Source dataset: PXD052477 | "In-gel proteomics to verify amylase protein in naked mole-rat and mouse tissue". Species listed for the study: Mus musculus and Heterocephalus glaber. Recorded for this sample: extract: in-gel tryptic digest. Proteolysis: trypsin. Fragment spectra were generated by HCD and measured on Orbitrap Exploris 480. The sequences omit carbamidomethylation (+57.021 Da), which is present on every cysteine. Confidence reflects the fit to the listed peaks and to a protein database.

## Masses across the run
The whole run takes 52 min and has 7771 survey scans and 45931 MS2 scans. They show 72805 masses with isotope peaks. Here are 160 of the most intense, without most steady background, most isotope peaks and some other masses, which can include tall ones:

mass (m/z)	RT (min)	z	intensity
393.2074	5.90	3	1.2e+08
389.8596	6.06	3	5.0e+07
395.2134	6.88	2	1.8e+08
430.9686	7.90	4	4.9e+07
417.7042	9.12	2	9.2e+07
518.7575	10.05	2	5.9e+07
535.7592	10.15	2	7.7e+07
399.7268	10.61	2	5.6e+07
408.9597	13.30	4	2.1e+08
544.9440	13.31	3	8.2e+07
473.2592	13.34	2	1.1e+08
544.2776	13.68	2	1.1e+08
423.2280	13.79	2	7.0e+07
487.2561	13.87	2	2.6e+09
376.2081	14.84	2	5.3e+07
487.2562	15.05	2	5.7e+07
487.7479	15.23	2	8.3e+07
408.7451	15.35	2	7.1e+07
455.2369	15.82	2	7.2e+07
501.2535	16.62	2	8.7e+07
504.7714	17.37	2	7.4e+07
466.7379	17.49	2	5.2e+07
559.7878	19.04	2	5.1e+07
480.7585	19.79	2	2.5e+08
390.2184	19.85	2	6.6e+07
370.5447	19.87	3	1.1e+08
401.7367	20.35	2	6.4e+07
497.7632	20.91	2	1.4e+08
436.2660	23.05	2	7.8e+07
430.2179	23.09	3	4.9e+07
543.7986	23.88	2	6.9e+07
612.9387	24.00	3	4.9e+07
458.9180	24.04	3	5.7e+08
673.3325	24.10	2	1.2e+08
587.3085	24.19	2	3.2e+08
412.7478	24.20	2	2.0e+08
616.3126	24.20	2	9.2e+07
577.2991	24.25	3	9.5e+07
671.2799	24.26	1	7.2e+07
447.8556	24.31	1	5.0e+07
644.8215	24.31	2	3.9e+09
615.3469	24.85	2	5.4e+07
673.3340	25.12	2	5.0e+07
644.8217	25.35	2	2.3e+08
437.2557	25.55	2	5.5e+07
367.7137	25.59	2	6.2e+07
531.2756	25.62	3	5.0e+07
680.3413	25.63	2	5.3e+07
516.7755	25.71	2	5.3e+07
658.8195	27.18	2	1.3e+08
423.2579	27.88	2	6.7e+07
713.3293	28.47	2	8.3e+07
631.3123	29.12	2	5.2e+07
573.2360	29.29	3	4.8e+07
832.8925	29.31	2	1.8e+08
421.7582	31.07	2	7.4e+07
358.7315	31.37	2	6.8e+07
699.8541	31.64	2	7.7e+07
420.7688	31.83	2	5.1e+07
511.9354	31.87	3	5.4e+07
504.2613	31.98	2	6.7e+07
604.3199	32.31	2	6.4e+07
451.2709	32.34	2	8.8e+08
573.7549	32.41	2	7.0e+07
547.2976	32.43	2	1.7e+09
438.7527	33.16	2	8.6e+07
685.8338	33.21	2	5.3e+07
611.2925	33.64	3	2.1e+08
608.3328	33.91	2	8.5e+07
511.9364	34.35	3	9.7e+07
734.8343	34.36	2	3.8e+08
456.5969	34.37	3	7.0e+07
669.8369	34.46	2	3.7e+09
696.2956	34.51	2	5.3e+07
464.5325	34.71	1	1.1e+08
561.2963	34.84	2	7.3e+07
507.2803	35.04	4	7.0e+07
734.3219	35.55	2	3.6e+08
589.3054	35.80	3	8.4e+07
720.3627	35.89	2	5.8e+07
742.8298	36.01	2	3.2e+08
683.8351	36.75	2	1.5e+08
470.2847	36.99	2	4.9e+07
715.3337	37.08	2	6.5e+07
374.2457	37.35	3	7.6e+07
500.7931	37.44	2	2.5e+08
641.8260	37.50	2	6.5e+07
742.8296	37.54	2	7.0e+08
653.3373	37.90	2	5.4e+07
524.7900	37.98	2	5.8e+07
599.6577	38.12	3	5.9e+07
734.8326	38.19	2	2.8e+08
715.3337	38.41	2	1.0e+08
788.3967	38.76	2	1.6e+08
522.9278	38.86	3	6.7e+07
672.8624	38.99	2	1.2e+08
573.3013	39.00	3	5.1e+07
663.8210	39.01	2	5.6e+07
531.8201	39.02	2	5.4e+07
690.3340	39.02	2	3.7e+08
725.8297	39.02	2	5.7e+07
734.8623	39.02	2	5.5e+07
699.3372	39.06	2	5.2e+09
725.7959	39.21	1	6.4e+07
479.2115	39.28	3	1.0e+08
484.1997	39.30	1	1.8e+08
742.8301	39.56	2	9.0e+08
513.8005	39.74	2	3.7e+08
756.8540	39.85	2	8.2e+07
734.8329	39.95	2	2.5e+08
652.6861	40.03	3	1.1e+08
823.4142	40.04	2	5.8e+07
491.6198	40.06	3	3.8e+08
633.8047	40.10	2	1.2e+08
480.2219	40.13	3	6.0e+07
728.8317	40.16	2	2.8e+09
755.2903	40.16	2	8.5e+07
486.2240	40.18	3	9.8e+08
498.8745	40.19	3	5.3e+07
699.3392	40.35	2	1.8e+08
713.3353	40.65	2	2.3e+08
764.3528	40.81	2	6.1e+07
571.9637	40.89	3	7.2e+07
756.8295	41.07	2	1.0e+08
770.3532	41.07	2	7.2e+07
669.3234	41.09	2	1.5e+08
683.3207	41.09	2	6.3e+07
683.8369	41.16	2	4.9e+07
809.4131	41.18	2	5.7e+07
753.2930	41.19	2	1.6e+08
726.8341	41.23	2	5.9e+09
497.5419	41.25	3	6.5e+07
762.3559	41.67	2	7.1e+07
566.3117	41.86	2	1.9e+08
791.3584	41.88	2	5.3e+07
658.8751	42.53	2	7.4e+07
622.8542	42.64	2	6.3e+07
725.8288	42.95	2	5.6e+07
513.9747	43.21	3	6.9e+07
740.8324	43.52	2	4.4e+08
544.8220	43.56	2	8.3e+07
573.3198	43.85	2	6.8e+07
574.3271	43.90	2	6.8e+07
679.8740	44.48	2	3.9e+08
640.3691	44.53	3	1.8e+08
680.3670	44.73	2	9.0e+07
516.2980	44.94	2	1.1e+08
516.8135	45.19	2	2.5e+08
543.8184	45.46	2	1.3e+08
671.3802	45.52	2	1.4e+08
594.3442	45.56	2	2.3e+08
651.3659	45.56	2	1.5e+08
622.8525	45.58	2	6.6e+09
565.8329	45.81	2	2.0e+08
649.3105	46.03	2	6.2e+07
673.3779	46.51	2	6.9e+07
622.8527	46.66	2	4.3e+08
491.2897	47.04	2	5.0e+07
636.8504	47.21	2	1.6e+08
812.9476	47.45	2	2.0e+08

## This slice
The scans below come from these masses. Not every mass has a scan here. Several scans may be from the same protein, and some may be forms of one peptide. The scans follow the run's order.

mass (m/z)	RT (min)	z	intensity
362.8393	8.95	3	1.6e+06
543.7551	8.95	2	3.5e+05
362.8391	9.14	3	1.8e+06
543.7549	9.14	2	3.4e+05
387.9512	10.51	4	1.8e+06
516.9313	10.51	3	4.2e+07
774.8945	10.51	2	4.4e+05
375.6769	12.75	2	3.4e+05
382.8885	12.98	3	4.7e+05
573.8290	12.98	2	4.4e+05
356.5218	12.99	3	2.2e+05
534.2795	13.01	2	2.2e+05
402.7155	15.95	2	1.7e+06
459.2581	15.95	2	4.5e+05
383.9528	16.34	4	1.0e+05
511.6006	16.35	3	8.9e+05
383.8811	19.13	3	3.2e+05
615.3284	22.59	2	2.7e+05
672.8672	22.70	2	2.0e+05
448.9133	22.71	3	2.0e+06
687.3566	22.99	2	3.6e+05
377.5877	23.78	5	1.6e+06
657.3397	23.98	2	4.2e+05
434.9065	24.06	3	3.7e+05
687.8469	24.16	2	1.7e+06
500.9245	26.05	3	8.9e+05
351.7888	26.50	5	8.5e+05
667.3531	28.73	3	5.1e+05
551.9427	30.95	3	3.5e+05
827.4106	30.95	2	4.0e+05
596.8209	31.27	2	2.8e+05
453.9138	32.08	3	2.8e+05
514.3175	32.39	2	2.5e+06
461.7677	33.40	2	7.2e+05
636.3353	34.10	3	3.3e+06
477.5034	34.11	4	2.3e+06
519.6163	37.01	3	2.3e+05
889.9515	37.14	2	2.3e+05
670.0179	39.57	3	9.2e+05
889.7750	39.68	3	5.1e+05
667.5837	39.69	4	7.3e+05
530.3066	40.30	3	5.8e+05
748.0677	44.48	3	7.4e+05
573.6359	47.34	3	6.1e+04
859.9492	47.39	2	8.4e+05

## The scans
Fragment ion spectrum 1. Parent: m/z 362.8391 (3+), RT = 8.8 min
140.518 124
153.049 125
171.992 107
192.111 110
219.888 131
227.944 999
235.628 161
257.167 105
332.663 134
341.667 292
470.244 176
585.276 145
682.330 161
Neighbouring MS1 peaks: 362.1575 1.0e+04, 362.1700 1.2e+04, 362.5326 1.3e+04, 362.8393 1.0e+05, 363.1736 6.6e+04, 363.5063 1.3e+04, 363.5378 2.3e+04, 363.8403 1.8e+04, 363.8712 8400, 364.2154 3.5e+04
Explained peaks: 192.111 -> y3^2+ | 235.628 -> y4^2+ | 332.663 -> y6-H2O^2+ | 341.667 -> y6^2+ | 470.244 -> y4 | 585.276 -> y5 | 682.330 -> y6
Likeliest peptide: M[Oxidation]VASPDSHAR
Estimated confidence: fairly confident
Other possibilities: n/a
From: Alpha-sarcoglycan isoform 1 (SGCA, A0A0P6K460, Heterocephalus glaber)

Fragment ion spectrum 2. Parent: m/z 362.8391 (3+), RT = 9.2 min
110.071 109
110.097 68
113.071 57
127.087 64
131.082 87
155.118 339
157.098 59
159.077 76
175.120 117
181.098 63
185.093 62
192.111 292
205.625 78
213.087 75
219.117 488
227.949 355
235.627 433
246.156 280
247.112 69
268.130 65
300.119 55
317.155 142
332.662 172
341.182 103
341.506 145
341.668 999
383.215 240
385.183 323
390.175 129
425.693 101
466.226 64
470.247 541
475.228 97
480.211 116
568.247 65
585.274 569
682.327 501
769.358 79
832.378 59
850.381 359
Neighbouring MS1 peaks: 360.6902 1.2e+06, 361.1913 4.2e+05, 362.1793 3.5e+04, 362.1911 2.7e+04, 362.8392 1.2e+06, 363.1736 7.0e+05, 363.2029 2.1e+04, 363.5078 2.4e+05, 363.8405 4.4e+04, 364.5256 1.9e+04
The same precursor as scan 1 and at about the same time. Shared peaks include scan 1's y3^2+, y4, y4^2+, y5, y6 and y6^2+.
Explained peaks: 110.071 -> imm. H | 131.082 -> int. AS-CO | 157.098 -> int. SP-CO | 159.077 -> int. AS | 175.120 -> y1 | 185.093 -> int. SP | 192.111 -> y3^2+ | 213.087 -> int. PD | 219.117 -> a2 | 235.627 -> y4^2+ | 246.156 -> y2 | 247.112 -> b2 | 300.119 -> int. SPD | 332.662 -> y6-H2O^2+ | 341.182 -> b4-CH4SO | 341.506 -> p-CH4SO^3+ | 341.668 -> y6^2+ | 383.215 -> y3 | 385.183 -> y7^2+ | 470.247 -> y4 | 568.247 -> y5-NH3 | 585.274 -> y5 | 682.327 -> y6 | 769.358 -> y7
Likeliest peptide: M[Oxidation]VASPDSHAR
Estimated confidence: confident
Other possibilities: n/a
From: Alpha-sarcoglycan isoform 1 (SGCA, A0A0P6K460, Heterocephalus glaber)

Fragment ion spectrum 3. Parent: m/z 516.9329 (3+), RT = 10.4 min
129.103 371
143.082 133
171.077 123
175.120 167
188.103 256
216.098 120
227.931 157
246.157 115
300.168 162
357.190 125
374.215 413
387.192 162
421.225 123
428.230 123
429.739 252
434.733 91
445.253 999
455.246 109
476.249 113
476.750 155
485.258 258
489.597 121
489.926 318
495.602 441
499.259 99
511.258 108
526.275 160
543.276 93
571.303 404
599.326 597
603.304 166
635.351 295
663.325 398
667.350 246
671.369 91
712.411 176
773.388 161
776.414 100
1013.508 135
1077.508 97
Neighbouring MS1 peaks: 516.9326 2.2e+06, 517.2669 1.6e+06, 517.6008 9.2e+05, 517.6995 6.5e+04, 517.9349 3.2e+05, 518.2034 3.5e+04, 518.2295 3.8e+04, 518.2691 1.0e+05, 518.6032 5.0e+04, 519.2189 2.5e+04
Explained peaks: 143.082 -> int. AA | 175.120 -> y1 | 188.103 -> a2 | 216.098 -> b2 | 246.157 -> y2 | 357.190 -> y3-NH3 | 374.215 -> y3 | 387.192 -> b7^2+ | 428.230 -> y4-NH3 | 434.733 -> b8-H2O^2+ | 445.253 -> y4 | 495.602 -> p-CH4SO^3+ | 499.259 -> y5-NH3 | 511.258 -> p-NH3^3+ | 571.303 -> y11-CH4SO^2+ | 599.326 -> y6-CH4SO | 603.304 -> y11^2+ | 635.351 -> y12-CH4SO^2+ | 663.325 -> y6 | 667.350 -> y12^2+ | 712.411 -> y7-CH4SO | 773.388 -> b7 | 776.414 -> y7 | 1013.508 -> y10-CH4SO | 1077.508 -> y10
Likeliest peptide: NTKKEGDLM[Oxidation]AAQAR
Estimated confidence: confident
Other possibilities: n/a
From: Prelamin-A/C (Lmna, A0AAX6QQT5, Heterocephalus glaber)

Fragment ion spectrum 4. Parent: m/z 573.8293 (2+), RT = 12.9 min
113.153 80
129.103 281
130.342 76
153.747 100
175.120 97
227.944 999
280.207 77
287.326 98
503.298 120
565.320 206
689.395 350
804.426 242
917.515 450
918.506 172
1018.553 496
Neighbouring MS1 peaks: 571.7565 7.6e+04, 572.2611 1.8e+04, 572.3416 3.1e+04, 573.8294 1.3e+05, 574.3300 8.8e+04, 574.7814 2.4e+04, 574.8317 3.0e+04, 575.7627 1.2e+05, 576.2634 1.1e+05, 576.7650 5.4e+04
Explained peaks: 175.120 -> y1 | 503.298 -> y4 | 565.320 -> p-NH3^2+ | 689.395 -> y6 | 804.426 -> y7 | 917.515 -> y8 | 1018.553 -> y9
Likeliest peptide: KTLDSVAKER
Estimated confidence: confident
Other possibilities: n/a
From: Prelamin-A/C (Lmna, A0AAX6QQT5, Heterocephalus glaber)

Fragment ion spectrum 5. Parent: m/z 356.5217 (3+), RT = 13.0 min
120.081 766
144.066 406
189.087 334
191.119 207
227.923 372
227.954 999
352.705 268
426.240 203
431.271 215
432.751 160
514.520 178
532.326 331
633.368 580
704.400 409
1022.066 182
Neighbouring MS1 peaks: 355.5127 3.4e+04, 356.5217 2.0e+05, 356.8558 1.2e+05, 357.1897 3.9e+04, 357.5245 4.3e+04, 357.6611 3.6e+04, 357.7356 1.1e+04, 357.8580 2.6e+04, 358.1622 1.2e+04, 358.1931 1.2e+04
Explained peaks: 120.081 -> imm. F | 189.087 -> a2 | 352.705 -> y6^2+ | 426.240 -> y7^2+ | 431.271 -> y3 | 532.326 -> y4 | 633.368 -> y5 | 704.400 -> y6
Likeliest peptide: DTFATTQKR
Estimated confidence: confident
Other possibilities: n/a
From: Alpha-sarcoglycan isoform 1 (SGCA, A0A0P6K460, Heterocephalus glaber)

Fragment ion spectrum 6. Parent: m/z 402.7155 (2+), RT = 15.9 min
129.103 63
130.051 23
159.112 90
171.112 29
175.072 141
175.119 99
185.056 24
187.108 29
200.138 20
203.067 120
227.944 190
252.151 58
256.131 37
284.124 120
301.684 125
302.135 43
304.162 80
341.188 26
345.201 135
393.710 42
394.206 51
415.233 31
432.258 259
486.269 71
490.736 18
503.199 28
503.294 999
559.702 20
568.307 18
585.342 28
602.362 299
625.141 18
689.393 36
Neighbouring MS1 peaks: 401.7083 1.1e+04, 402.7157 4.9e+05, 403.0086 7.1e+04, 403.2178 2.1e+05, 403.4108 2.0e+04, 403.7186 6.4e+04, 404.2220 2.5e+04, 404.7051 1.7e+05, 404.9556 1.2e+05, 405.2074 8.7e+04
Relative to scan 4, this peptide measures about 342.23 Da lighter. The peaks in common include that scan's y1, y4 and y6.
Explained peaks: 159.112 -> int. SV-CO | 171.112 -> int. VA | 175.072 -> a2 | 175.119 -> y1 | 185.056 -> b2-H2O | 187.108 -> int. SV | 200.138 -> int. AK | 203.067 -> b2 | 252.151 -> y4^2+ | 284.124 -> b3-H2O | 301.684 -> y5^2+ | 302.135 -> b3 | 304.162 -> y2 | 345.201 -> y6^2+ | 393.710 -> p-H2O^2+ | 415.233 -> y3-NH3 | 432.258 -> y3 | 486.269 -> y4-NH3 | 503.294 -> y4 | 585.342 -> y5-NH3 | 602.362 -> y5 | 689.393 -> y6
Likeliest peptide: DSVAKER
Estimated confidence: confident
Other possibilities: n/a
From: Prelamin-A/C (Lmna, A0AAX6QQT5, Heterocephalus glaber)

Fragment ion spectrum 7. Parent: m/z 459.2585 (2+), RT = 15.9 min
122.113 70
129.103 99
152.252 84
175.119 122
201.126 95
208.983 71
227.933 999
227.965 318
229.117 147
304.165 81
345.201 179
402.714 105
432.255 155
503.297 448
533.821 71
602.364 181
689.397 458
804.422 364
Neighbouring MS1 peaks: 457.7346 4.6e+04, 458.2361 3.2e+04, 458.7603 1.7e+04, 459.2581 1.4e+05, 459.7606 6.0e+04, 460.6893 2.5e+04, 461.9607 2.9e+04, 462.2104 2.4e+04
Relative to scan 6, this peptide measures about 113.09 Da heavier. The two peak together, so the shorter may have broken off the longer in the ion source. Recurring here: scan 6's y1, y2, y3, y4, y5, y6 and y6^2+.
Explained peaks: 175.119 -> y1 | 201.126 -> a2 | 229.117 -> b2 | 304.165 -> y2 | 345.201 -> y6^2+ | 402.714 -> y7^2+ | 432.255 -> y3 | 503.297 -> y4 | 602.364 -> y5 | 689.397 -> y6 | 804.422 -> y7
Likeliest peptide: LDSVAKER
Estimated confidence: confident
Other possibilities: n/a
From: Prelamin-A/C (Lmna, A0AAX6QQT5, Heterocephalus glaber)

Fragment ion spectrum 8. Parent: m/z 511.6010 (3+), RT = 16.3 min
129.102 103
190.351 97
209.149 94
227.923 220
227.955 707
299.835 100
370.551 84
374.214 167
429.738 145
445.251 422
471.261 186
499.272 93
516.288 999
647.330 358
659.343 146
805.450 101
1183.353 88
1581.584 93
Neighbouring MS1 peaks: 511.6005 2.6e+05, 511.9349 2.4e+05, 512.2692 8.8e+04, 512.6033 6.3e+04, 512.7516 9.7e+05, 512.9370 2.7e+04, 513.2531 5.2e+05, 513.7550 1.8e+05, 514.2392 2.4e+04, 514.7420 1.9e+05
Relative to scan 3, the neutral mass is about 16.00 Da lighter. Shared peaks include scan 3's y3 and y4. Moved by the same mass: that scan's y6 to 647.330.
Explained peaks: 374.214 -> y3 | 445.251 -> y4 | 516.288 -> y5 | 647.330 -> y6
Likeliest peptide: NTKKEGDLMAAQAR
Estimated confidence: fairly confident
Other possibilities: n/a
From: Prelamin-A/C (Lmna, A0AAX6QQT5, Heterocephalus glaber)

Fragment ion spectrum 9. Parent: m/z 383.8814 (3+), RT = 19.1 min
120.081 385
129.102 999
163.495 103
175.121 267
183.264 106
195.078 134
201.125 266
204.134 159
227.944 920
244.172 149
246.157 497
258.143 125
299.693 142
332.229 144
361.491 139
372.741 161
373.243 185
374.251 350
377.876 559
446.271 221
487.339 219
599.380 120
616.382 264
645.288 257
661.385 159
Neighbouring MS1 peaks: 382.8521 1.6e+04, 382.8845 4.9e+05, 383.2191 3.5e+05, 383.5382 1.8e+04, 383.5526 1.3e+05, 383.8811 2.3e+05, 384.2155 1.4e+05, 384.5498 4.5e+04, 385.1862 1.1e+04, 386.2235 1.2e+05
Explained peaks: 120.081 -> imm. F | 175.121 -> y1 | 244.172 -> y4^2+ | 246.157 -> y2 | 299.693 -> y5-H2O^2+ | 372.741 -> y6^2+ | 374.251 -> y3 | 377.876 -> p-H2O^3+ | 446.271 -> y7^2+ | 487.339 -> y4 | 616.382 -> y5 | 645.288 -> b5-H2O
Likeliest peptide: EEFKELKAR
Estimated confidence: confident
Other possibilities: n/a
From: Prelamin-A/C (Lmna, A0AAX6QQT5, Heterocephalus glaber)

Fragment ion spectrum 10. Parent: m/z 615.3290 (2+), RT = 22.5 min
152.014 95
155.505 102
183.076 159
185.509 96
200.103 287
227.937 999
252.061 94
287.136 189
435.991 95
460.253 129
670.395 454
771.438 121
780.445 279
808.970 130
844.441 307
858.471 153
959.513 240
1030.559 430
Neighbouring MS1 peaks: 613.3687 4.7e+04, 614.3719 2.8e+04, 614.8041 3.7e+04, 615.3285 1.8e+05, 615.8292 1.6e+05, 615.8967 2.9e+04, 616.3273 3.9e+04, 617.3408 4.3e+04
Explained peaks: 183.076 -> b2-NH3 | 200.103 -> b2 | 460.253 -> y4 | 670.395 -> y6 | 771.438 -> y7 | 858.471 -> y8 | 959.513 -> y9 | 1030.559 -> y10
Likeliest peptide: AQATSTPLSPTR
Estimated confidence: confident
Other possibilities: n/a
From: Prelamin-A/C (Lmna, A0AAX6QQT5, Heterocephalus glaber)

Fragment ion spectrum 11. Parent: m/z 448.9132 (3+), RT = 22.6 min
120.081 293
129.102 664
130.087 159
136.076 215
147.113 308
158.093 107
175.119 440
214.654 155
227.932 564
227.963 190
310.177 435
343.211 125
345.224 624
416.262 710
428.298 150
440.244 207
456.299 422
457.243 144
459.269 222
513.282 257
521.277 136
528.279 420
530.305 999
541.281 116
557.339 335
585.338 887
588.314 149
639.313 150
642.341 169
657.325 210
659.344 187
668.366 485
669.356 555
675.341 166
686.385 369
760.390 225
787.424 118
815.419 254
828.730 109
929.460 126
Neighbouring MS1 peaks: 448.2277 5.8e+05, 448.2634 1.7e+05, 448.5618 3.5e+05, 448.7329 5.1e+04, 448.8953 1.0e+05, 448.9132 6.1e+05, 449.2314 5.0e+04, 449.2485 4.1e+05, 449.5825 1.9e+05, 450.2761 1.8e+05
Explained peaks: 120.081 -> b2-NH3^2+ | 158.093 -> y1-NH3 | 175.119 -> y1 | 343.211 -> b3 | 345.224 -> y3 | 416.262 -> y4 | 428.298 -> a4 | 456.299 -> b4 | 513.282 -> y5-NH3 | 530.305 -> y5 | 557.339 -> a5 | 585.338 -> b5 | 659.344 -> y6 | 668.366 -> b6-H2O | 669.356 -> b6-NH3 | 686.385 -> b6 | 760.390 -> y7 | 815.419 -> b7 | 929.460 -> b8
Likeliest peptide: VRSLETENAGLR
Estimated confidence: confident
Other possibilities: n/a
From: Prelamin-A/C (Lmna, A0AAX6QQT5, Heterocephalus glaber)

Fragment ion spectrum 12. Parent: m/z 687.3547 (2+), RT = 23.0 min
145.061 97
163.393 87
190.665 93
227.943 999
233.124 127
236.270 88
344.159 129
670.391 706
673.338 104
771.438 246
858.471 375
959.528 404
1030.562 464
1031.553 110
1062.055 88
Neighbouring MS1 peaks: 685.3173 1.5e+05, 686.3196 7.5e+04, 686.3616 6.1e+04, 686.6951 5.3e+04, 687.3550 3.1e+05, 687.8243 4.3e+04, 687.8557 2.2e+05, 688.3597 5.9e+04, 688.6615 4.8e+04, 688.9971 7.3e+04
Against scan 10, this peptide measures about 144.05 Da heavier. The peaks in common include scan 10's y6, y7, y8, y9 and y10. Shifted by that mass: scan 10's b2 to 344.159 (b4 here).
Explained peaks: 145.061 -> b2 | 344.159 -> b4 | 670.391 -> y6 | 771.438 -> y7 | 858.471 -> y8 | 959.528 -> y9 | 1030.562 -> y10
Likeliest peptide: SGAQATSTPLSPTR
Estimated confidence: fairly confident
Other possibilities: n/a
From: Prelamin-A/C (Lmna, A0AAX6QQT5, Heterocephalus glaber)

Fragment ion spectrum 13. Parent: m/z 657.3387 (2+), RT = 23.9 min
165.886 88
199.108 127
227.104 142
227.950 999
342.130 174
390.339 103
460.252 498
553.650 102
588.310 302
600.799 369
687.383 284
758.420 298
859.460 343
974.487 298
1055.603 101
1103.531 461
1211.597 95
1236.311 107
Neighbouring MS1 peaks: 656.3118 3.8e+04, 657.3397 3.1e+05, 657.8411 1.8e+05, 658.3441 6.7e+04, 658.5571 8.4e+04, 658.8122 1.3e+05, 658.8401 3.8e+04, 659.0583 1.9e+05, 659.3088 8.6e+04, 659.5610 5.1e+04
Explained peaks: 199.108 -> int. PE-CO | 227.104 -> int. PE | 342.130 -> int. PED | 460.252 -> y4 | 588.310 -> y5 | 600.799 -> y11^2+ | 687.383 -> y6 | 758.420 -> y7 | 859.460 -> y8 | 974.487 -> y9 | 1103.531 -> y10
Likeliest peptide: LPEDTAVQPSTR
Estimated confidence: confident
Other possibilities: n/a
From: Alpha-sarcoglycan isoform 1 (SGCA, A0A0P6K460, Heterocephalus glaber)

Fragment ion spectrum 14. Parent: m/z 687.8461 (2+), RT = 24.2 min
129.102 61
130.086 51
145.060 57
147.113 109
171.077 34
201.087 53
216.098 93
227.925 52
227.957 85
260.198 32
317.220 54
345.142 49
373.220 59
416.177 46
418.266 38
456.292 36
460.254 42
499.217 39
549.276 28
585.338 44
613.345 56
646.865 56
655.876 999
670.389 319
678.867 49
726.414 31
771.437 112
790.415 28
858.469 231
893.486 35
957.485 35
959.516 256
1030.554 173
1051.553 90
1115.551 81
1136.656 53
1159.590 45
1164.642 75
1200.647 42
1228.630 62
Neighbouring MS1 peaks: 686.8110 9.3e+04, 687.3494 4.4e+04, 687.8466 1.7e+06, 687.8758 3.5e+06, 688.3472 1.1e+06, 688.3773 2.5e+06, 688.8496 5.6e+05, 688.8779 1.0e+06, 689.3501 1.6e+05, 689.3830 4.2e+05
Against scan 12, the neutral mass is about 0.98 Da heavier. The peaks in common include that scan's b2, y6, y7, y8, y9 and y10. Moved by the same mass: that scan's b4 to 345.142.
Explained peaks: 145.060 -> b2 | 216.098 -> b3 | 345.142 -> b4 | 373.220 -> y3 | 416.177 -> b5 | 460.254 -> y4 | 499.217 -> b6-H2O | 670.389 -> y6 | 771.437 -> y7 | 858.469 -> y8 | 959.516 -> y9 | 1030.554 -> y10 | 1159.590 -> y11
Likeliest peptide: SGAQ[Deamidated]ATSTPLSPTR
Estimated confidence: confident
Other possibilities: n/a
From: Prelamin-A/C (Lmna, A0AAX6QQT5, Heterocephalus glaber)

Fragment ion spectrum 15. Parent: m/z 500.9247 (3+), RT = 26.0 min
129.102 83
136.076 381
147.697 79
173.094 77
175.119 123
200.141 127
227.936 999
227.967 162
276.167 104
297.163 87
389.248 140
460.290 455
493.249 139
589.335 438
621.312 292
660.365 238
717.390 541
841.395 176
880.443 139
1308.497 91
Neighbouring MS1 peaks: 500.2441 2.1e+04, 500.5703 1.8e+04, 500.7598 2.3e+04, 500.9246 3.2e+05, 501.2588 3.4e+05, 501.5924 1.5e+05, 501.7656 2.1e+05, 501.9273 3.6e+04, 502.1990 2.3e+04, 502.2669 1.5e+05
Explained peaks: 136.076 -> imm. Y | 175.119 -> y1 | 200.141 -> a3 | 276.167 -> y2 | 389.248 -> y3 | 460.290 -> y4 | 493.249 -> b6 | 589.335 -> y5 | 621.312 -> b7 | 660.365 -> y6 | 717.390 -> y7 | 841.395 -> b9 | 880.443 -> y8
Likeliest peptide: IGGHGAQYGAEALTR
Estimated confidence: confident
Other possibilities: n/a
From: Hemoglobin subunit alpha (LOC101704581, G5BXY1, Heterocephalus glaber) (or a close relative)

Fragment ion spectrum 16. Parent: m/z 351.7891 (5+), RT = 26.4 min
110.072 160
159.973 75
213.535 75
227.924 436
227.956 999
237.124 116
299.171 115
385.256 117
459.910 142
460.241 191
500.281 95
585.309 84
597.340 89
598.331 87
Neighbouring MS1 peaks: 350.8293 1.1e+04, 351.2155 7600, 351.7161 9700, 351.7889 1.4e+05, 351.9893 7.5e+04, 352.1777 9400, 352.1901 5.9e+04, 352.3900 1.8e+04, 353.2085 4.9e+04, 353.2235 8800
Explained peaks: 110.072 -> imm. H | 299.171 -> y5^2+ | 385.256 -> y3 | 459.910 -> y12^3+ | 460.241 -> y8^2+ | 500.281 -> y4 | 585.309 -> y10^2+ | 597.340 -> y5
Likeliest peptide: ITYHAHLQGHPDLPR
Estimated confidence: leaning
Other possibilities: LTYHAHLQGHPDLPR [doubtful]
The I/L forms fit the peaks equally well.
From: Alpha-sarcoglycan isoform 1 (SGCA, A0A0P6K460, Heterocephalus glaber)

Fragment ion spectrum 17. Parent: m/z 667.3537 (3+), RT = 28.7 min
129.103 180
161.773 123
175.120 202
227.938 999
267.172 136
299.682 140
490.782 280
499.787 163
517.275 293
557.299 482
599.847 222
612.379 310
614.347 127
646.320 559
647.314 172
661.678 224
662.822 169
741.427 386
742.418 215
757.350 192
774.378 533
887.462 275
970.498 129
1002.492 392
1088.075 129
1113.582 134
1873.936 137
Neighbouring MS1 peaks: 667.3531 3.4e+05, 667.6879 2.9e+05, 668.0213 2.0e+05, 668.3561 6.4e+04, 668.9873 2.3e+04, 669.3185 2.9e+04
Explained peaks: 175.120 -> y1 | 490.782 -> b8-H2O^2+ | 499.787 -> b8^2+ | 517.275 -> y4 | 557.299 -> b9^2+ | 612.379 -> b5 | 646.320 -> y5 | 661.678 -> p-NH3^3+ | 741.427 -> b6 | 757.350 -> y6-NH3 | 774.378 -> y6 | 887.462 -> y7 | 1002.492 -> y8 | 1113.582 -> b9
Likeliest peptide: ITRLQEKEDLQELNDR
Estimated confidence: confident
Other possibilities: n/a
From: Prelamin-A/C (Lmna, A0AAX6QQT5, Heterocephalus glaber)

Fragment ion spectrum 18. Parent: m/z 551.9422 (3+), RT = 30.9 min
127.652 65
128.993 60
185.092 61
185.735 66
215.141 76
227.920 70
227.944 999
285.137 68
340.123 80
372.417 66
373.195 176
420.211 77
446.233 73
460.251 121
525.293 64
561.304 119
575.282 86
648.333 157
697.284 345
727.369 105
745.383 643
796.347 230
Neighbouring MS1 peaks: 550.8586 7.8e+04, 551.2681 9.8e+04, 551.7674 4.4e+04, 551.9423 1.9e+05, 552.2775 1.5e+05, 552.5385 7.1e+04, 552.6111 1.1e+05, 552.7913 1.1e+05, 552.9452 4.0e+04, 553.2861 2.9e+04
Explained peaks: 185.092 -> int. PS | 340.123 -> b3 | 373.195 -> y7^2+ | 460.251 -> y4 | 561.304 -> y5 | 648.333 -> y6 | 697.284 -> b6 | 727.369 -> y7-H2O | 745.383 -> y7 | 796.347 -> b7
Likeliest peptide: SHDVEEVLPSTPTSR
Estimated confidence: confident
Other possibilities: n/a
From: Alpha-sarcoglycan isoform 1 (SGCA, A0A0P6K460, Heterocephalus glaber)

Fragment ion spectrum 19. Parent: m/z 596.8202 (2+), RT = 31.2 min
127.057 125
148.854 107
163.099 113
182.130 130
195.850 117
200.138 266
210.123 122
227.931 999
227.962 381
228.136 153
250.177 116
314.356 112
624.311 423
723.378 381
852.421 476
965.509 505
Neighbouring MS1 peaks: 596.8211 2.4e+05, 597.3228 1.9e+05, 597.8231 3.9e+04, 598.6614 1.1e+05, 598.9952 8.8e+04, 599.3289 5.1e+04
Explained peaks: 200.138 -> a2 | 210.123 -> b2-H2O | 228.136 -> b2 | 624.311 -> y5 | 723.378 -> y6 | 852.421 -> y7 | 965.509 -> y8
Likeliest peptide: QVIEVTAYNR
Estimated confidence: fairly confident
Other possibilities: n/a
From: Alpha-sarcoglycan isoform 1 (SGCA, A0A0P6K460, Heterocephalus glaber)

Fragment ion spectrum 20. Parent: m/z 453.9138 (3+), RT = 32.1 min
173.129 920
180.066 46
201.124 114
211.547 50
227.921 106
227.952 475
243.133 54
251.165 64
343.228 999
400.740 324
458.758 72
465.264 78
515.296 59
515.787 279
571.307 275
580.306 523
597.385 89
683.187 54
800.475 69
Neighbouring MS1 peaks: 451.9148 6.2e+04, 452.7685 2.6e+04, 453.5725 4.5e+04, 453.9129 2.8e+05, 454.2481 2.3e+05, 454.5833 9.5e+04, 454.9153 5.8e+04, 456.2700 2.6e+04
Explained peaks: 173.129 -> a2 | 201.124 -> b2 | 243.133 -> int. LE | 343.228 -> y6^2+ | 400.740 -> y7^2+ | 465.264 -> y8^2+ | 515.787 -> y9^2+ | 571.307 -> y10-H2O^2+ | 580.306 -> y10^2+ | 597.385 -> y5-NH3 | 800.475 -> y7
Likeliest peptide: SLETEN[Deamidated]AGLRLR
Estimated confidence: fairly confident
Other possibilities: n/a
From: Prelamin-A/C (Lmna, A0AAX6QQT5, Heterocephalus glaber)

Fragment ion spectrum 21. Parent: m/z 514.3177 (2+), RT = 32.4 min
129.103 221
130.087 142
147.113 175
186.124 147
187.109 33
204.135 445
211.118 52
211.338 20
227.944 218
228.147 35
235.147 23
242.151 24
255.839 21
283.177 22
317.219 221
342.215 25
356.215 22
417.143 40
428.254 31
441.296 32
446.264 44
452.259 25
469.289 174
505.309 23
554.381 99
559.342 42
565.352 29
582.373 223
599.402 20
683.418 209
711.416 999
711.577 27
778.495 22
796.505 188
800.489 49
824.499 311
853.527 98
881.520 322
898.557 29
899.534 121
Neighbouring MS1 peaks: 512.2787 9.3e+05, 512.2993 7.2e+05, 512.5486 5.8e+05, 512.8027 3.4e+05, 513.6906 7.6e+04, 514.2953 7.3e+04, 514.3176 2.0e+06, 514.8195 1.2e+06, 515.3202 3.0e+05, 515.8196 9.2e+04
Explained peaks: 129.103 -> y1-H2O | 130.087 -> y1-NH3 | 147.113 -> y1 | 186.124 -> y2-H2O | 187.109 -> y2-NH3 | 204.135 -> y2 | 211.118 -> b2-NH3 | 228.147 -> b2 | 235.147 -> b4^2+ | 242.151 -> int. LQ | 283.177 -> b5-NH3^2+ | 317.219 -> y3 | 356.215 -> b6^2+ | 428.254 -> y4-H2O | 441.296 -> a4 | 446.264 -> y4 | 452.259 -> b4-NH3 | 469.289 -> b4 | 505.309 -> p-H2O^2+ | 554.381 -> a5 | 559.342 -> y5 | 565.352 -> b5-NH3 | 582.373 -> b5 | 683.418 -> a6 | 711.416 -> b6 | 796.505 -> a7 | 800.489 -> y7 | 824.499 -> b7 | 853.527 -> a8 | 881.520 -> b8
Likeliest peptide: ARLQIEIGK
Estimated confidence: tentative
Other possibilities: ARLQLELGK [tentative]
The I/L forms fit the peaks equally well.
From: Prelamin-A/C (Lmna, A0AAX6QQT5, Heterocephalus glaber)

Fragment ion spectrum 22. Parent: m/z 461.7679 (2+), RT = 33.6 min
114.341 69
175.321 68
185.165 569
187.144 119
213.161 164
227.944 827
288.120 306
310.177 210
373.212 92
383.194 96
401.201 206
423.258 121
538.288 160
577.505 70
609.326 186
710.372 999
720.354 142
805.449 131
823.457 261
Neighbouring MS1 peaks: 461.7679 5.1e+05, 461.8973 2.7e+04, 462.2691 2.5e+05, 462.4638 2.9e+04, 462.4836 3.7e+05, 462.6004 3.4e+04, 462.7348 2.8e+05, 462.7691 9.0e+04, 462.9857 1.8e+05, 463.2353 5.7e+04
Explained peaks: 185.165 -> a2 | 213.161 -> b2 | 288.120 -> int. TAD | 310.177 -> y2 | 401.201 -> int. LTAD | 423.258 -> y3 | 538.288 -> y4 | 609.326 -> y5 | 710.372 -> y6 | 805.449 -> y7-H2O | 823.457 -> y7
Likeliest peptide: VLTADLYK
Estimated confidence: confident
Other possibilities: n/a
From: Creatine kinase M-type (GW7_13336, G5BKU0, Heterocephalus glaber)

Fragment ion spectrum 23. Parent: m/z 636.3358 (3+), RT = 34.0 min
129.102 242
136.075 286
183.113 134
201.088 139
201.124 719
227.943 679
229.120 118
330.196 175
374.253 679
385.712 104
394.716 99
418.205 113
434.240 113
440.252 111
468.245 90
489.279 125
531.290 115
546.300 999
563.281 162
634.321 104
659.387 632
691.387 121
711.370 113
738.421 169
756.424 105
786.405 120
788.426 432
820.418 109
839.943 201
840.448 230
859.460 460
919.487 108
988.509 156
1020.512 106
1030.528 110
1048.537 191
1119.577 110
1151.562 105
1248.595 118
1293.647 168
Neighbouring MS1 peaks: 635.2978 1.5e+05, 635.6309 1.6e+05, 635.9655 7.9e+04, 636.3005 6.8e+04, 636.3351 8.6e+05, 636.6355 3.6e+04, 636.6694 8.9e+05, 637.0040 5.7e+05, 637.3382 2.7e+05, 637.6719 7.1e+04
Explained peaks: 129.102 -> y1-H2O | 136.075 -> imm. Y | 201.088 -> int. EA | 201.124 -> a2 | 229.120 -> b2 | 330.196 -> y6^2+ | 374.253 -> y3 | 385.712 -> y7-H2O^2+ | 394.716 -> y7^2+ | 434.240 -> int. KAAY | 468.245 -> b5-H2O | 489.279 -> y4 | 531.290 -> y15^3+ | 546.300 -> y5 | 659.387 -> y6 | 711.370 -> y13^2+ | 738.421 -> b8-H2O | 756.424 -> b8 | 788.426 -> y7 | 839.943 -> y16^2+ | 840.448 -> y16^2+ M+1 | 859.460 -> y8 | 919.487 -> b9 | 988.509 -> y9 | 1030.528 -> b10-H2O | 1048.537 -> b10 | 1119.577 -> b11 | 1151.562 -> y10 | 1248.595 -> b12 | 1293.647 -> y12
Likeliest peptide: EVSGIKAAYEAELGDARK
Estimated confidence: confident
Other possibilities: n/a
From: Prelamin-A/C (Lmna, A0AAX6QQT5, Heterocephalus glaber)

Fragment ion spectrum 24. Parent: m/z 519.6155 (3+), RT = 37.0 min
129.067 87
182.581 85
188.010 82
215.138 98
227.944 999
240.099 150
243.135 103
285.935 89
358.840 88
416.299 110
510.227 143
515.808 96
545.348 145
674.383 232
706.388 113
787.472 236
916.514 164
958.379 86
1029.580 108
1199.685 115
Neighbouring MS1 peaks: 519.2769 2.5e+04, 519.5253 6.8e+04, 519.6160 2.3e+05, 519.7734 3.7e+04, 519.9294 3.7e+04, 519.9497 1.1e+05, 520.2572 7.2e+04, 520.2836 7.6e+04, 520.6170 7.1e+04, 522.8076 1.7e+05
Explained peaks: 215.138 -> int. LE-CO | 240.099 -> b2-NH3 | 243.135 -> int. LE | 416.299 -> y3 | 510.227 -> b5-H2O | 545.348 -> y4 | 674.383 -> y5 | 706.388 -> y12-NH3^2+ | 787.472 -> y6 | 916.514 -> y7 | 1029.580 -> y8
Likeliest peptide: QQEAALELEELKR
Estimated confidence: confident
Other possibilities: n/a
From: Caldesmon isoform X1 (Cald1, A0AAX6R0A7, Heterocephalus glaber)

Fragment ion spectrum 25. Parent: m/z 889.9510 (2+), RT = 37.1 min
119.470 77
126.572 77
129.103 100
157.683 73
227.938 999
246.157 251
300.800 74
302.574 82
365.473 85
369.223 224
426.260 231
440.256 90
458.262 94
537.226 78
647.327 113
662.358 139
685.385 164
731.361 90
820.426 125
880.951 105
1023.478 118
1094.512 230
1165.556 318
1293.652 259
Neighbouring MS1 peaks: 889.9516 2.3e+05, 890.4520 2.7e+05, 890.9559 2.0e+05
Against scan 23, the neutral mass is about 128.10 Da lighter. Moved by the same mass, divided by the ion's charge: that scan's y3 to 246.157 (y2 here), y8 to 731.361 (y7 here), y10 to 1023.478 (y9 here), y12 to 1165.556 (y11 here), y13^2+ to 647.327 (y12^2+ here).
Explained peaks: 246.157 -> y2 | 647.327 -> y12^2+ | 685.385 -> b7 | 731.361 -> y7 | 880.951 -> p-H2O^2+ | 1023.478 -> y9 | 1094.512 -> y10 | 1165.556 -> y11 | 1293.652 -> y12
Likeliest peptide: EVSGIKAAYEAELGDAR
Estimated confidence: fairly confident
Other possibilities: n/a
From: Prelamin-A/C (Lmna, A0AAX6QQT5, Heterocephalus glaber)

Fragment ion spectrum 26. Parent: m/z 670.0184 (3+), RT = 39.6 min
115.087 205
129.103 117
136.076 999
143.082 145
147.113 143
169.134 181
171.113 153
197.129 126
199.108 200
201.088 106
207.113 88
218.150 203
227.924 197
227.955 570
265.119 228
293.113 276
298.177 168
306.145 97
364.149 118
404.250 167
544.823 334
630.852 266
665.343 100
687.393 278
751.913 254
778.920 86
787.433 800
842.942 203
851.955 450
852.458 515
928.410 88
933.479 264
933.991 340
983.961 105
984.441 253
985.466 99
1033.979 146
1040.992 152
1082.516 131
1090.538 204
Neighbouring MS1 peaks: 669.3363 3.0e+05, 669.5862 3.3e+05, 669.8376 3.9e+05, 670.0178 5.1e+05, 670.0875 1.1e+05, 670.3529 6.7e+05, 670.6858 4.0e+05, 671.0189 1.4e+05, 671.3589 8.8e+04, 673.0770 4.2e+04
Explained peaks: 115.087 -> a2 | 129.103 -> y1-H2O | 136.076 -> imm. Y | 143.082 -> b2 | 147.113 -> y1 | 171.113 -> int. LG | 201.088 -> int. EA | 218.150 -> y2 | 265.119 -> int. YE-CO | 293.113 -> int. YE | 306.145 -> b3 | 364.149 -> int. AYE | 404.250 -> y4 | 544.823 -> y10^2+ | 630.852 -> y12^2+ | 687.393 -> y13^2+ | 751.913 -> y14^2+ | 778.920 -> y15-NH3^2+ | 787.433 -> y15^2+ | 842.942 -> y16-H2O^2+ | 851.955 -> y16^2+ | 852.458 -> y16^2+ M+1 | 933.479 -> y17^2+
Likeliest peptide: AAYEAELGDARKTLDSVAK
Estimated confidence: confident
Other possibilities: n/a
From: Prelamin-A/C (Lmna, A0AAX6QQT5, Heterocephalus glaber)

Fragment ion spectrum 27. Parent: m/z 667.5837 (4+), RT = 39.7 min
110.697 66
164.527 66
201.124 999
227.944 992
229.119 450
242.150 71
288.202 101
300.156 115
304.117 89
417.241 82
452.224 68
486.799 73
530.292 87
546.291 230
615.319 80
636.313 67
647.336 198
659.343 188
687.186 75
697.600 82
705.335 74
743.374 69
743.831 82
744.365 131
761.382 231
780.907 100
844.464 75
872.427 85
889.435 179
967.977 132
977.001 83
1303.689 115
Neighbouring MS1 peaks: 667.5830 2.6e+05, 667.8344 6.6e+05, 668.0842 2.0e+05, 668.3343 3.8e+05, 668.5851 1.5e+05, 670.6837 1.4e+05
Explained peaks: 201.124 -> a2 | 229.119 -> b2 | 242.150 -> int. IQ | 288.202 -> y2 | 300.156 -> b3 | 304.117 -> int. TSD | 417.241 -> y3 | 546.291 -> y4 | 636.313 -> b17^3+ | 647.336 -> y5 | 743.374 -> y6-H2O | 744.365 -> y6-NH3 | 761.382 -> y6 | 889.435 -> y7 | 967.977 -> y16-NH3^2+ | 1303.689 -> y11
Likeliest peptide: DLATSDIQM[Oxidation]VHHSTILQNTEELR
Estimated confidence: fairly confident
Other possibilities: n/a
From: Alpha-sarcoglycan isoform 1 (SGCA, A0A0P6K460, Heterocephalus glaber)

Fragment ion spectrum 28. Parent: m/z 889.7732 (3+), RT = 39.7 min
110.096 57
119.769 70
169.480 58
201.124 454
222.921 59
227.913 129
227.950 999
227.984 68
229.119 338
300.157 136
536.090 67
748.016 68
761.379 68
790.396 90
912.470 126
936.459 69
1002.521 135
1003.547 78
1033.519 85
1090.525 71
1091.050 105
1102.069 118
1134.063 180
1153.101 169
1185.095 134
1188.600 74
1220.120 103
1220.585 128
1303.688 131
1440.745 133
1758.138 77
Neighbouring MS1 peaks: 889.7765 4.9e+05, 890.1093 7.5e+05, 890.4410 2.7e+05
Same neutral mass as scan 27, in a different charge state and at about the same time. Shared peaks include scan 27's b2, b3, y6 and y11.
Explained peaks: 201.124 -> a2 | 229.119 -> b2 | 300.157 -> b3 | 761.379 -> y6 | 912.470 -> y15^2+ | 1002.521 -> y8 | 1090.525 -> b10 | 1102.069 -> y19-CH4SO^2+ | 1134.063 -> y19^2+ | 1220.120 -> y21^2+ | 1303.688 -> y11 | 1440.745 -> y12
Likeliest peptide: DLATSDIQM[Oxidation]VHHSTILQNTEELR
Estimated confidence: fairly confident
Other possibilities: n/a
From: Alpha-sarcoglycan isoform 1 (SGCA, A0A0P6K460, Heterocephalus glaber)

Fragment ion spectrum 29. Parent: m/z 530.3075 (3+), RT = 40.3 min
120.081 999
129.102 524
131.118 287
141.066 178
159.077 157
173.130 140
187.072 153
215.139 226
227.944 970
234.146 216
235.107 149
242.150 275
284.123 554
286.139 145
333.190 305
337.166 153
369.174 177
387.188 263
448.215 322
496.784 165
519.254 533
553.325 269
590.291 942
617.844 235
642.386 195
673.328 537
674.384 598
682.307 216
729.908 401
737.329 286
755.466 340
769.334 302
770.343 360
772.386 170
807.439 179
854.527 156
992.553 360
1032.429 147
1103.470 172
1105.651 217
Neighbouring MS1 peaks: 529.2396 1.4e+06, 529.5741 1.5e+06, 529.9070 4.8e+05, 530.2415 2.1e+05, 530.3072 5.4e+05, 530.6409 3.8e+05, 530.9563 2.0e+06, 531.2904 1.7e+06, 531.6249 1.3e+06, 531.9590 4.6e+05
Explained peaks: 120.081 -> imm. F | 129.102 -> y1-H2O | 242.150 -> b2 | 496.784 -> y8^2+ | 553.325 -> y9^2+ | 617.844 -> y10^2+ | 674.384 -> y11^2+ | 729.908 -> y12-NH3^2+ | 807.439 -> y6 | 992.553 -> y8 | 1105.651 -> y9
Likeliest peptide: LQLELGKVREEFK
Estimated confidence: fairly confident
Other possibilities: n/a
From: Prelamin-A/C (Lmna, A0AAX6QQT5, Heterocephalus glaber)
Likely interfering peptide: LKTIEGIVM[Oxidation]AADSAR/3 at m/z 530.96, with 333.190 -> y3 | 448.215 -> y4 | 519.254 -> y5 | 590.291 -> y6 | 642.386 -> b6 | 737.329 -> y7 | 755.466 -> b7

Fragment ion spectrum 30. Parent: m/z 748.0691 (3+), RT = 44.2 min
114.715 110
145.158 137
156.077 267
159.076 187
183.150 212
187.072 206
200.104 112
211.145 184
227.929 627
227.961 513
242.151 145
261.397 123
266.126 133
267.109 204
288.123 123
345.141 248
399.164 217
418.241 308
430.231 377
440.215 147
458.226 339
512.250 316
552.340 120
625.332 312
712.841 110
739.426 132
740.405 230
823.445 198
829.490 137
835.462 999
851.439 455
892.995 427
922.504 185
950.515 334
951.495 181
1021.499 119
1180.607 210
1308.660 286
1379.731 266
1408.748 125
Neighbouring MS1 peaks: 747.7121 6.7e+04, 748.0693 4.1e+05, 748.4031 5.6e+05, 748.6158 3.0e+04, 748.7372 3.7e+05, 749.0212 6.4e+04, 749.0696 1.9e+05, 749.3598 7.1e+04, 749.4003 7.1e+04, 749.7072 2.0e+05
Explained peaks: 156.077 -> y1 | 159.076 -> b2 | 183.150 -> int. LP-CO | 187.072 -> int. GE | 200.104 -> int. AQ | 211.145 -> int. LP | 266.126 -> y2-H2O | 267.109 -> y2-NH3 | 288.123 -> b3 | 345.141 -> b4 | 399.164 -> y3 | 418.241 -> y7^2+ | 430.231 -> a5 | 440.215 -> b5-H2O | 458.226 -> b5 | 512.250 -> y4 | 552.340 -> int. PLILD | 625.332 -> y5 | 835.462 -> y7 | 892.995 -> y16^2+ | 922.504 -> b18^2+ | 1180.607 -> b12 | 1308.660 -> b13
Likeliest peptide: TGEGLPPRVDSAQVPLILDQH
Estimated confidence: confident
Other possibilities: n/a
From: Alpha-sarcoglycan isoform 1 (SGCA, A0A0P6K460, Heterocephalus glaber)

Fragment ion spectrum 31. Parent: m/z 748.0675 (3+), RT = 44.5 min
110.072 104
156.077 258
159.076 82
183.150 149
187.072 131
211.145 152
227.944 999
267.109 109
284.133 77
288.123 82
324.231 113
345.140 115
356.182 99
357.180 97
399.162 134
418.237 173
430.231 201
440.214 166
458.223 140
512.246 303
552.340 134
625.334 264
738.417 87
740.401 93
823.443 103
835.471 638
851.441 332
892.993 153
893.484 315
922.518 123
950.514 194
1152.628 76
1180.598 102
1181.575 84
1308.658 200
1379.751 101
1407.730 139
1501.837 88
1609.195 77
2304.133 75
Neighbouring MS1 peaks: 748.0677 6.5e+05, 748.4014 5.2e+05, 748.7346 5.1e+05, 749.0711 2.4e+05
Same precursor as scan 30 and at about the same time. Recurring here: that scan's b18^2+, y1, y3, y4, y5, y7, y7^2+ and y16^2+.
Explained peaks: 110.072 -> imm. H | 156.077 -> y1 | 159.076 -> b2 | 183.150 -> int. LP-CO | 187.072 -> int. GE | 211.145 -> int. LP | 267.109 -> y2-NH3 | 284.133 -> y2 | 288.123 -> b3 | 324.231 -> int. PLI | 345.140 -> b4 | 357.180 -> int. LDQ | 399.162 -> y3 | 418.237 -> y7^2+ | 430.231 -> a5 | 440.214 -> b5-H2O | 458.223 -> b5 | 512.246 -> y4 | 552.340 -> int. PLILD | 625.334 -> y5 | 738.417 -> y6 | 835.471 -> y7 | 892.993 -> y16^2+ | 922.518 -> b18^2+ | 1180.598 -> b12 | 1308.658 -> b13 | 1407.730 -> b14
Likeliest peptide: TGEGLPPRVDSAQVPLILDQH
Estimated confidence: confident
Other possibilities: n/a
From: Alpha-sarcoglycan isoform 1 (SGCA, A0A0P6K460, Heterocephalus glaber)

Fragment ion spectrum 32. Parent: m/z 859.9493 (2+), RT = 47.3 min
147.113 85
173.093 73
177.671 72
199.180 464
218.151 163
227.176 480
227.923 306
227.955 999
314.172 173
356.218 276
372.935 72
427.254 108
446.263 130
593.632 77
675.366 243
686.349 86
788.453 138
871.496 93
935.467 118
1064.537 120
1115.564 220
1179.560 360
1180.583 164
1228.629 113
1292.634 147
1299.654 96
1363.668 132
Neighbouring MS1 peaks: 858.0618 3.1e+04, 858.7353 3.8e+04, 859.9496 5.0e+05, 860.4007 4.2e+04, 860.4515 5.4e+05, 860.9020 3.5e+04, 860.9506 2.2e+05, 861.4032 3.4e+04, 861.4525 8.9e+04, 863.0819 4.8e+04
Explained peaks: 147.113 -> y1 | 199.180 -> a2 | 218.151 -> y2 | 227.176 -> b2 | 314.172 -> int. LEA | 356.218 -> b3 | 427.254 -> b4 | 446.263 -> y4 | 675.366 -> y6 | 788.453 -> y7 | 1064.537 -> y9 | 1115.564 -> y10-CH4SO | 1179.560 -> y10 | 1292.634 -> y11 | 1363.668 -> y12
Likeliest peptide: LLEALDEM[Oxidation]LTQDIAK
Estimated confidence: confident
Other possibilities: n/a
From: EH domain-containing protein 2 (Ehd2, G5AV18, Heterocephalus glaber)

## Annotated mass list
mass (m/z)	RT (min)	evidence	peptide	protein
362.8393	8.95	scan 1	M[Oxidation]VASPDSHAR	SGCA
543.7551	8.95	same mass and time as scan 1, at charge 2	M[Oxidation]VASPDSHAR	SGCA
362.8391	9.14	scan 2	M[Oxidation]VASPDSHAR	SGCA
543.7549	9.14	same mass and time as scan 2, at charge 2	M[Oxidation]VASPDSHAR	SGCA
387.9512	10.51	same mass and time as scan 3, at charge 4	NTKKEGDLM[Oxidation]AAQAR	Lmna
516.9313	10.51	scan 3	NTKKEGDLM[Oxidation]AAQAR	Lmna
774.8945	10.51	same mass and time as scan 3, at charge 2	NTKKEGDLM[Oxidation]AAQAR	Lmna
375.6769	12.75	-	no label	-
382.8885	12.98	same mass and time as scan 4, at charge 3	KTLDSVAKER	Lmna
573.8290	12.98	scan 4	KTLDSVAKER	Lmna
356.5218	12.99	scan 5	DTFATTQKR	SGCA
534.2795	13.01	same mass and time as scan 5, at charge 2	DTFATTQKR	SGCA
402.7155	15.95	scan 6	DSVAKER	Lmna
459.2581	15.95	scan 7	LDSVAKER	Lmna
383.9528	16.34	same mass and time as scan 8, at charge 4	NTKKEGDLMAAQAR	Lmna
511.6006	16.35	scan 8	NTKKEGDLMAAQAR	Lmna
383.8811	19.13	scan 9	EEFKELKAR	Lmna
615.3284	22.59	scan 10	AQATSTPLSPTR	Lmna
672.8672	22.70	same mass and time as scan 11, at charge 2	VRSLETENAGLR	Lmna
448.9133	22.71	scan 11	VRSLETENAGLR	Lmna
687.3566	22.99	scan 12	SGAQATSTPLSPTR	Lmna
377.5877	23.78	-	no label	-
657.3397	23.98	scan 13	LPEDTAVQPSTR	SGCA
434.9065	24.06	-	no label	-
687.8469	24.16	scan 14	SGAQ[Deamidated]ATSTPLSPTR	Lmna
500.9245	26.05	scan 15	IGGHGAQYGAEALTR	Hemoglobin subunit alpha (G5BXY1) (or a close relative)
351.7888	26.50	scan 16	ITYHAHLQGHPDLPR (I or L uncertain)	SGCA
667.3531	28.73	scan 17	ITRLQEKEDLQELNDR	Lmna
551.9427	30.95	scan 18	SHDVEEVLPSTPTSR	SGCA
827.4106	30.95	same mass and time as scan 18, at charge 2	SHDVEEVLPSTPTSR	SGCA
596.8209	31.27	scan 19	QVIEVTAYNR	SGCA
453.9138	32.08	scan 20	SLETEN[Deamidated]AGLRLR	Lmna
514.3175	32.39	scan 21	ARLQIEIGK (I or L uncertain)	Lmna
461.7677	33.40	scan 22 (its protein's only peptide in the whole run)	VLTADLYK	Creatine kinase M-type (G5BKU0) (rests on one peptide)
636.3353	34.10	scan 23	EVSGIKAAYEAELGDARK	Lmna
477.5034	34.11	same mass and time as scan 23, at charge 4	EVSGIKAAYEAELGDARK	Lmna
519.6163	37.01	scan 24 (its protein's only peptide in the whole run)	QQEAALELEELKR	Cald1 (rests on one peptide)
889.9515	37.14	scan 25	EVSGIKAAYEAELGDAR	Lmna
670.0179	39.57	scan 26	AAYEAELGDARKTLDSVAK	Lmna
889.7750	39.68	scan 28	DLATSDIQM[Oxidation]VHHSTILQNTEELR	SGCA
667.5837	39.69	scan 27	DLATSDIQM[Oxidation]VHHSTILQNTEELR	SGCA
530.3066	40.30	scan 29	LQLELGKVREEFK	Lmna
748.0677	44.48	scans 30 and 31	TGEGLPPRVDSAQVPLILDQH	SGCA
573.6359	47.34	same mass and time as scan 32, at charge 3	LLEALDEM[Oxidation]LTQDIAK	Ehd2
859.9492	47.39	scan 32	LLEALDEM[Oxidation]LTQDIAK	Ehd2

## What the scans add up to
- Scans 1, 2, 5, 13, 16, 18, 19, 27, 28, 30 and 31: 8 peptides of Alpha-sarcoglycan isoform 1 (SGCA, A0A0P6K460, Heterocephalus glaber). These scans cover residues 48-74, 101-119, 142-156, 212-221, 323-345 and 367-387 of its 387 residues.
- Scans 3, 4, 6, 7, 8, 9, 10, 11, 12, 14, 17, 20, 21, 23, 25, 26 and 29: 15 peptides of Prelamin-A/C (Lmna, A0AAX6QQT5, Heterocephalus glaber). These scans cover residues 12-41, 49-62 and 73-133 of its 613 residues.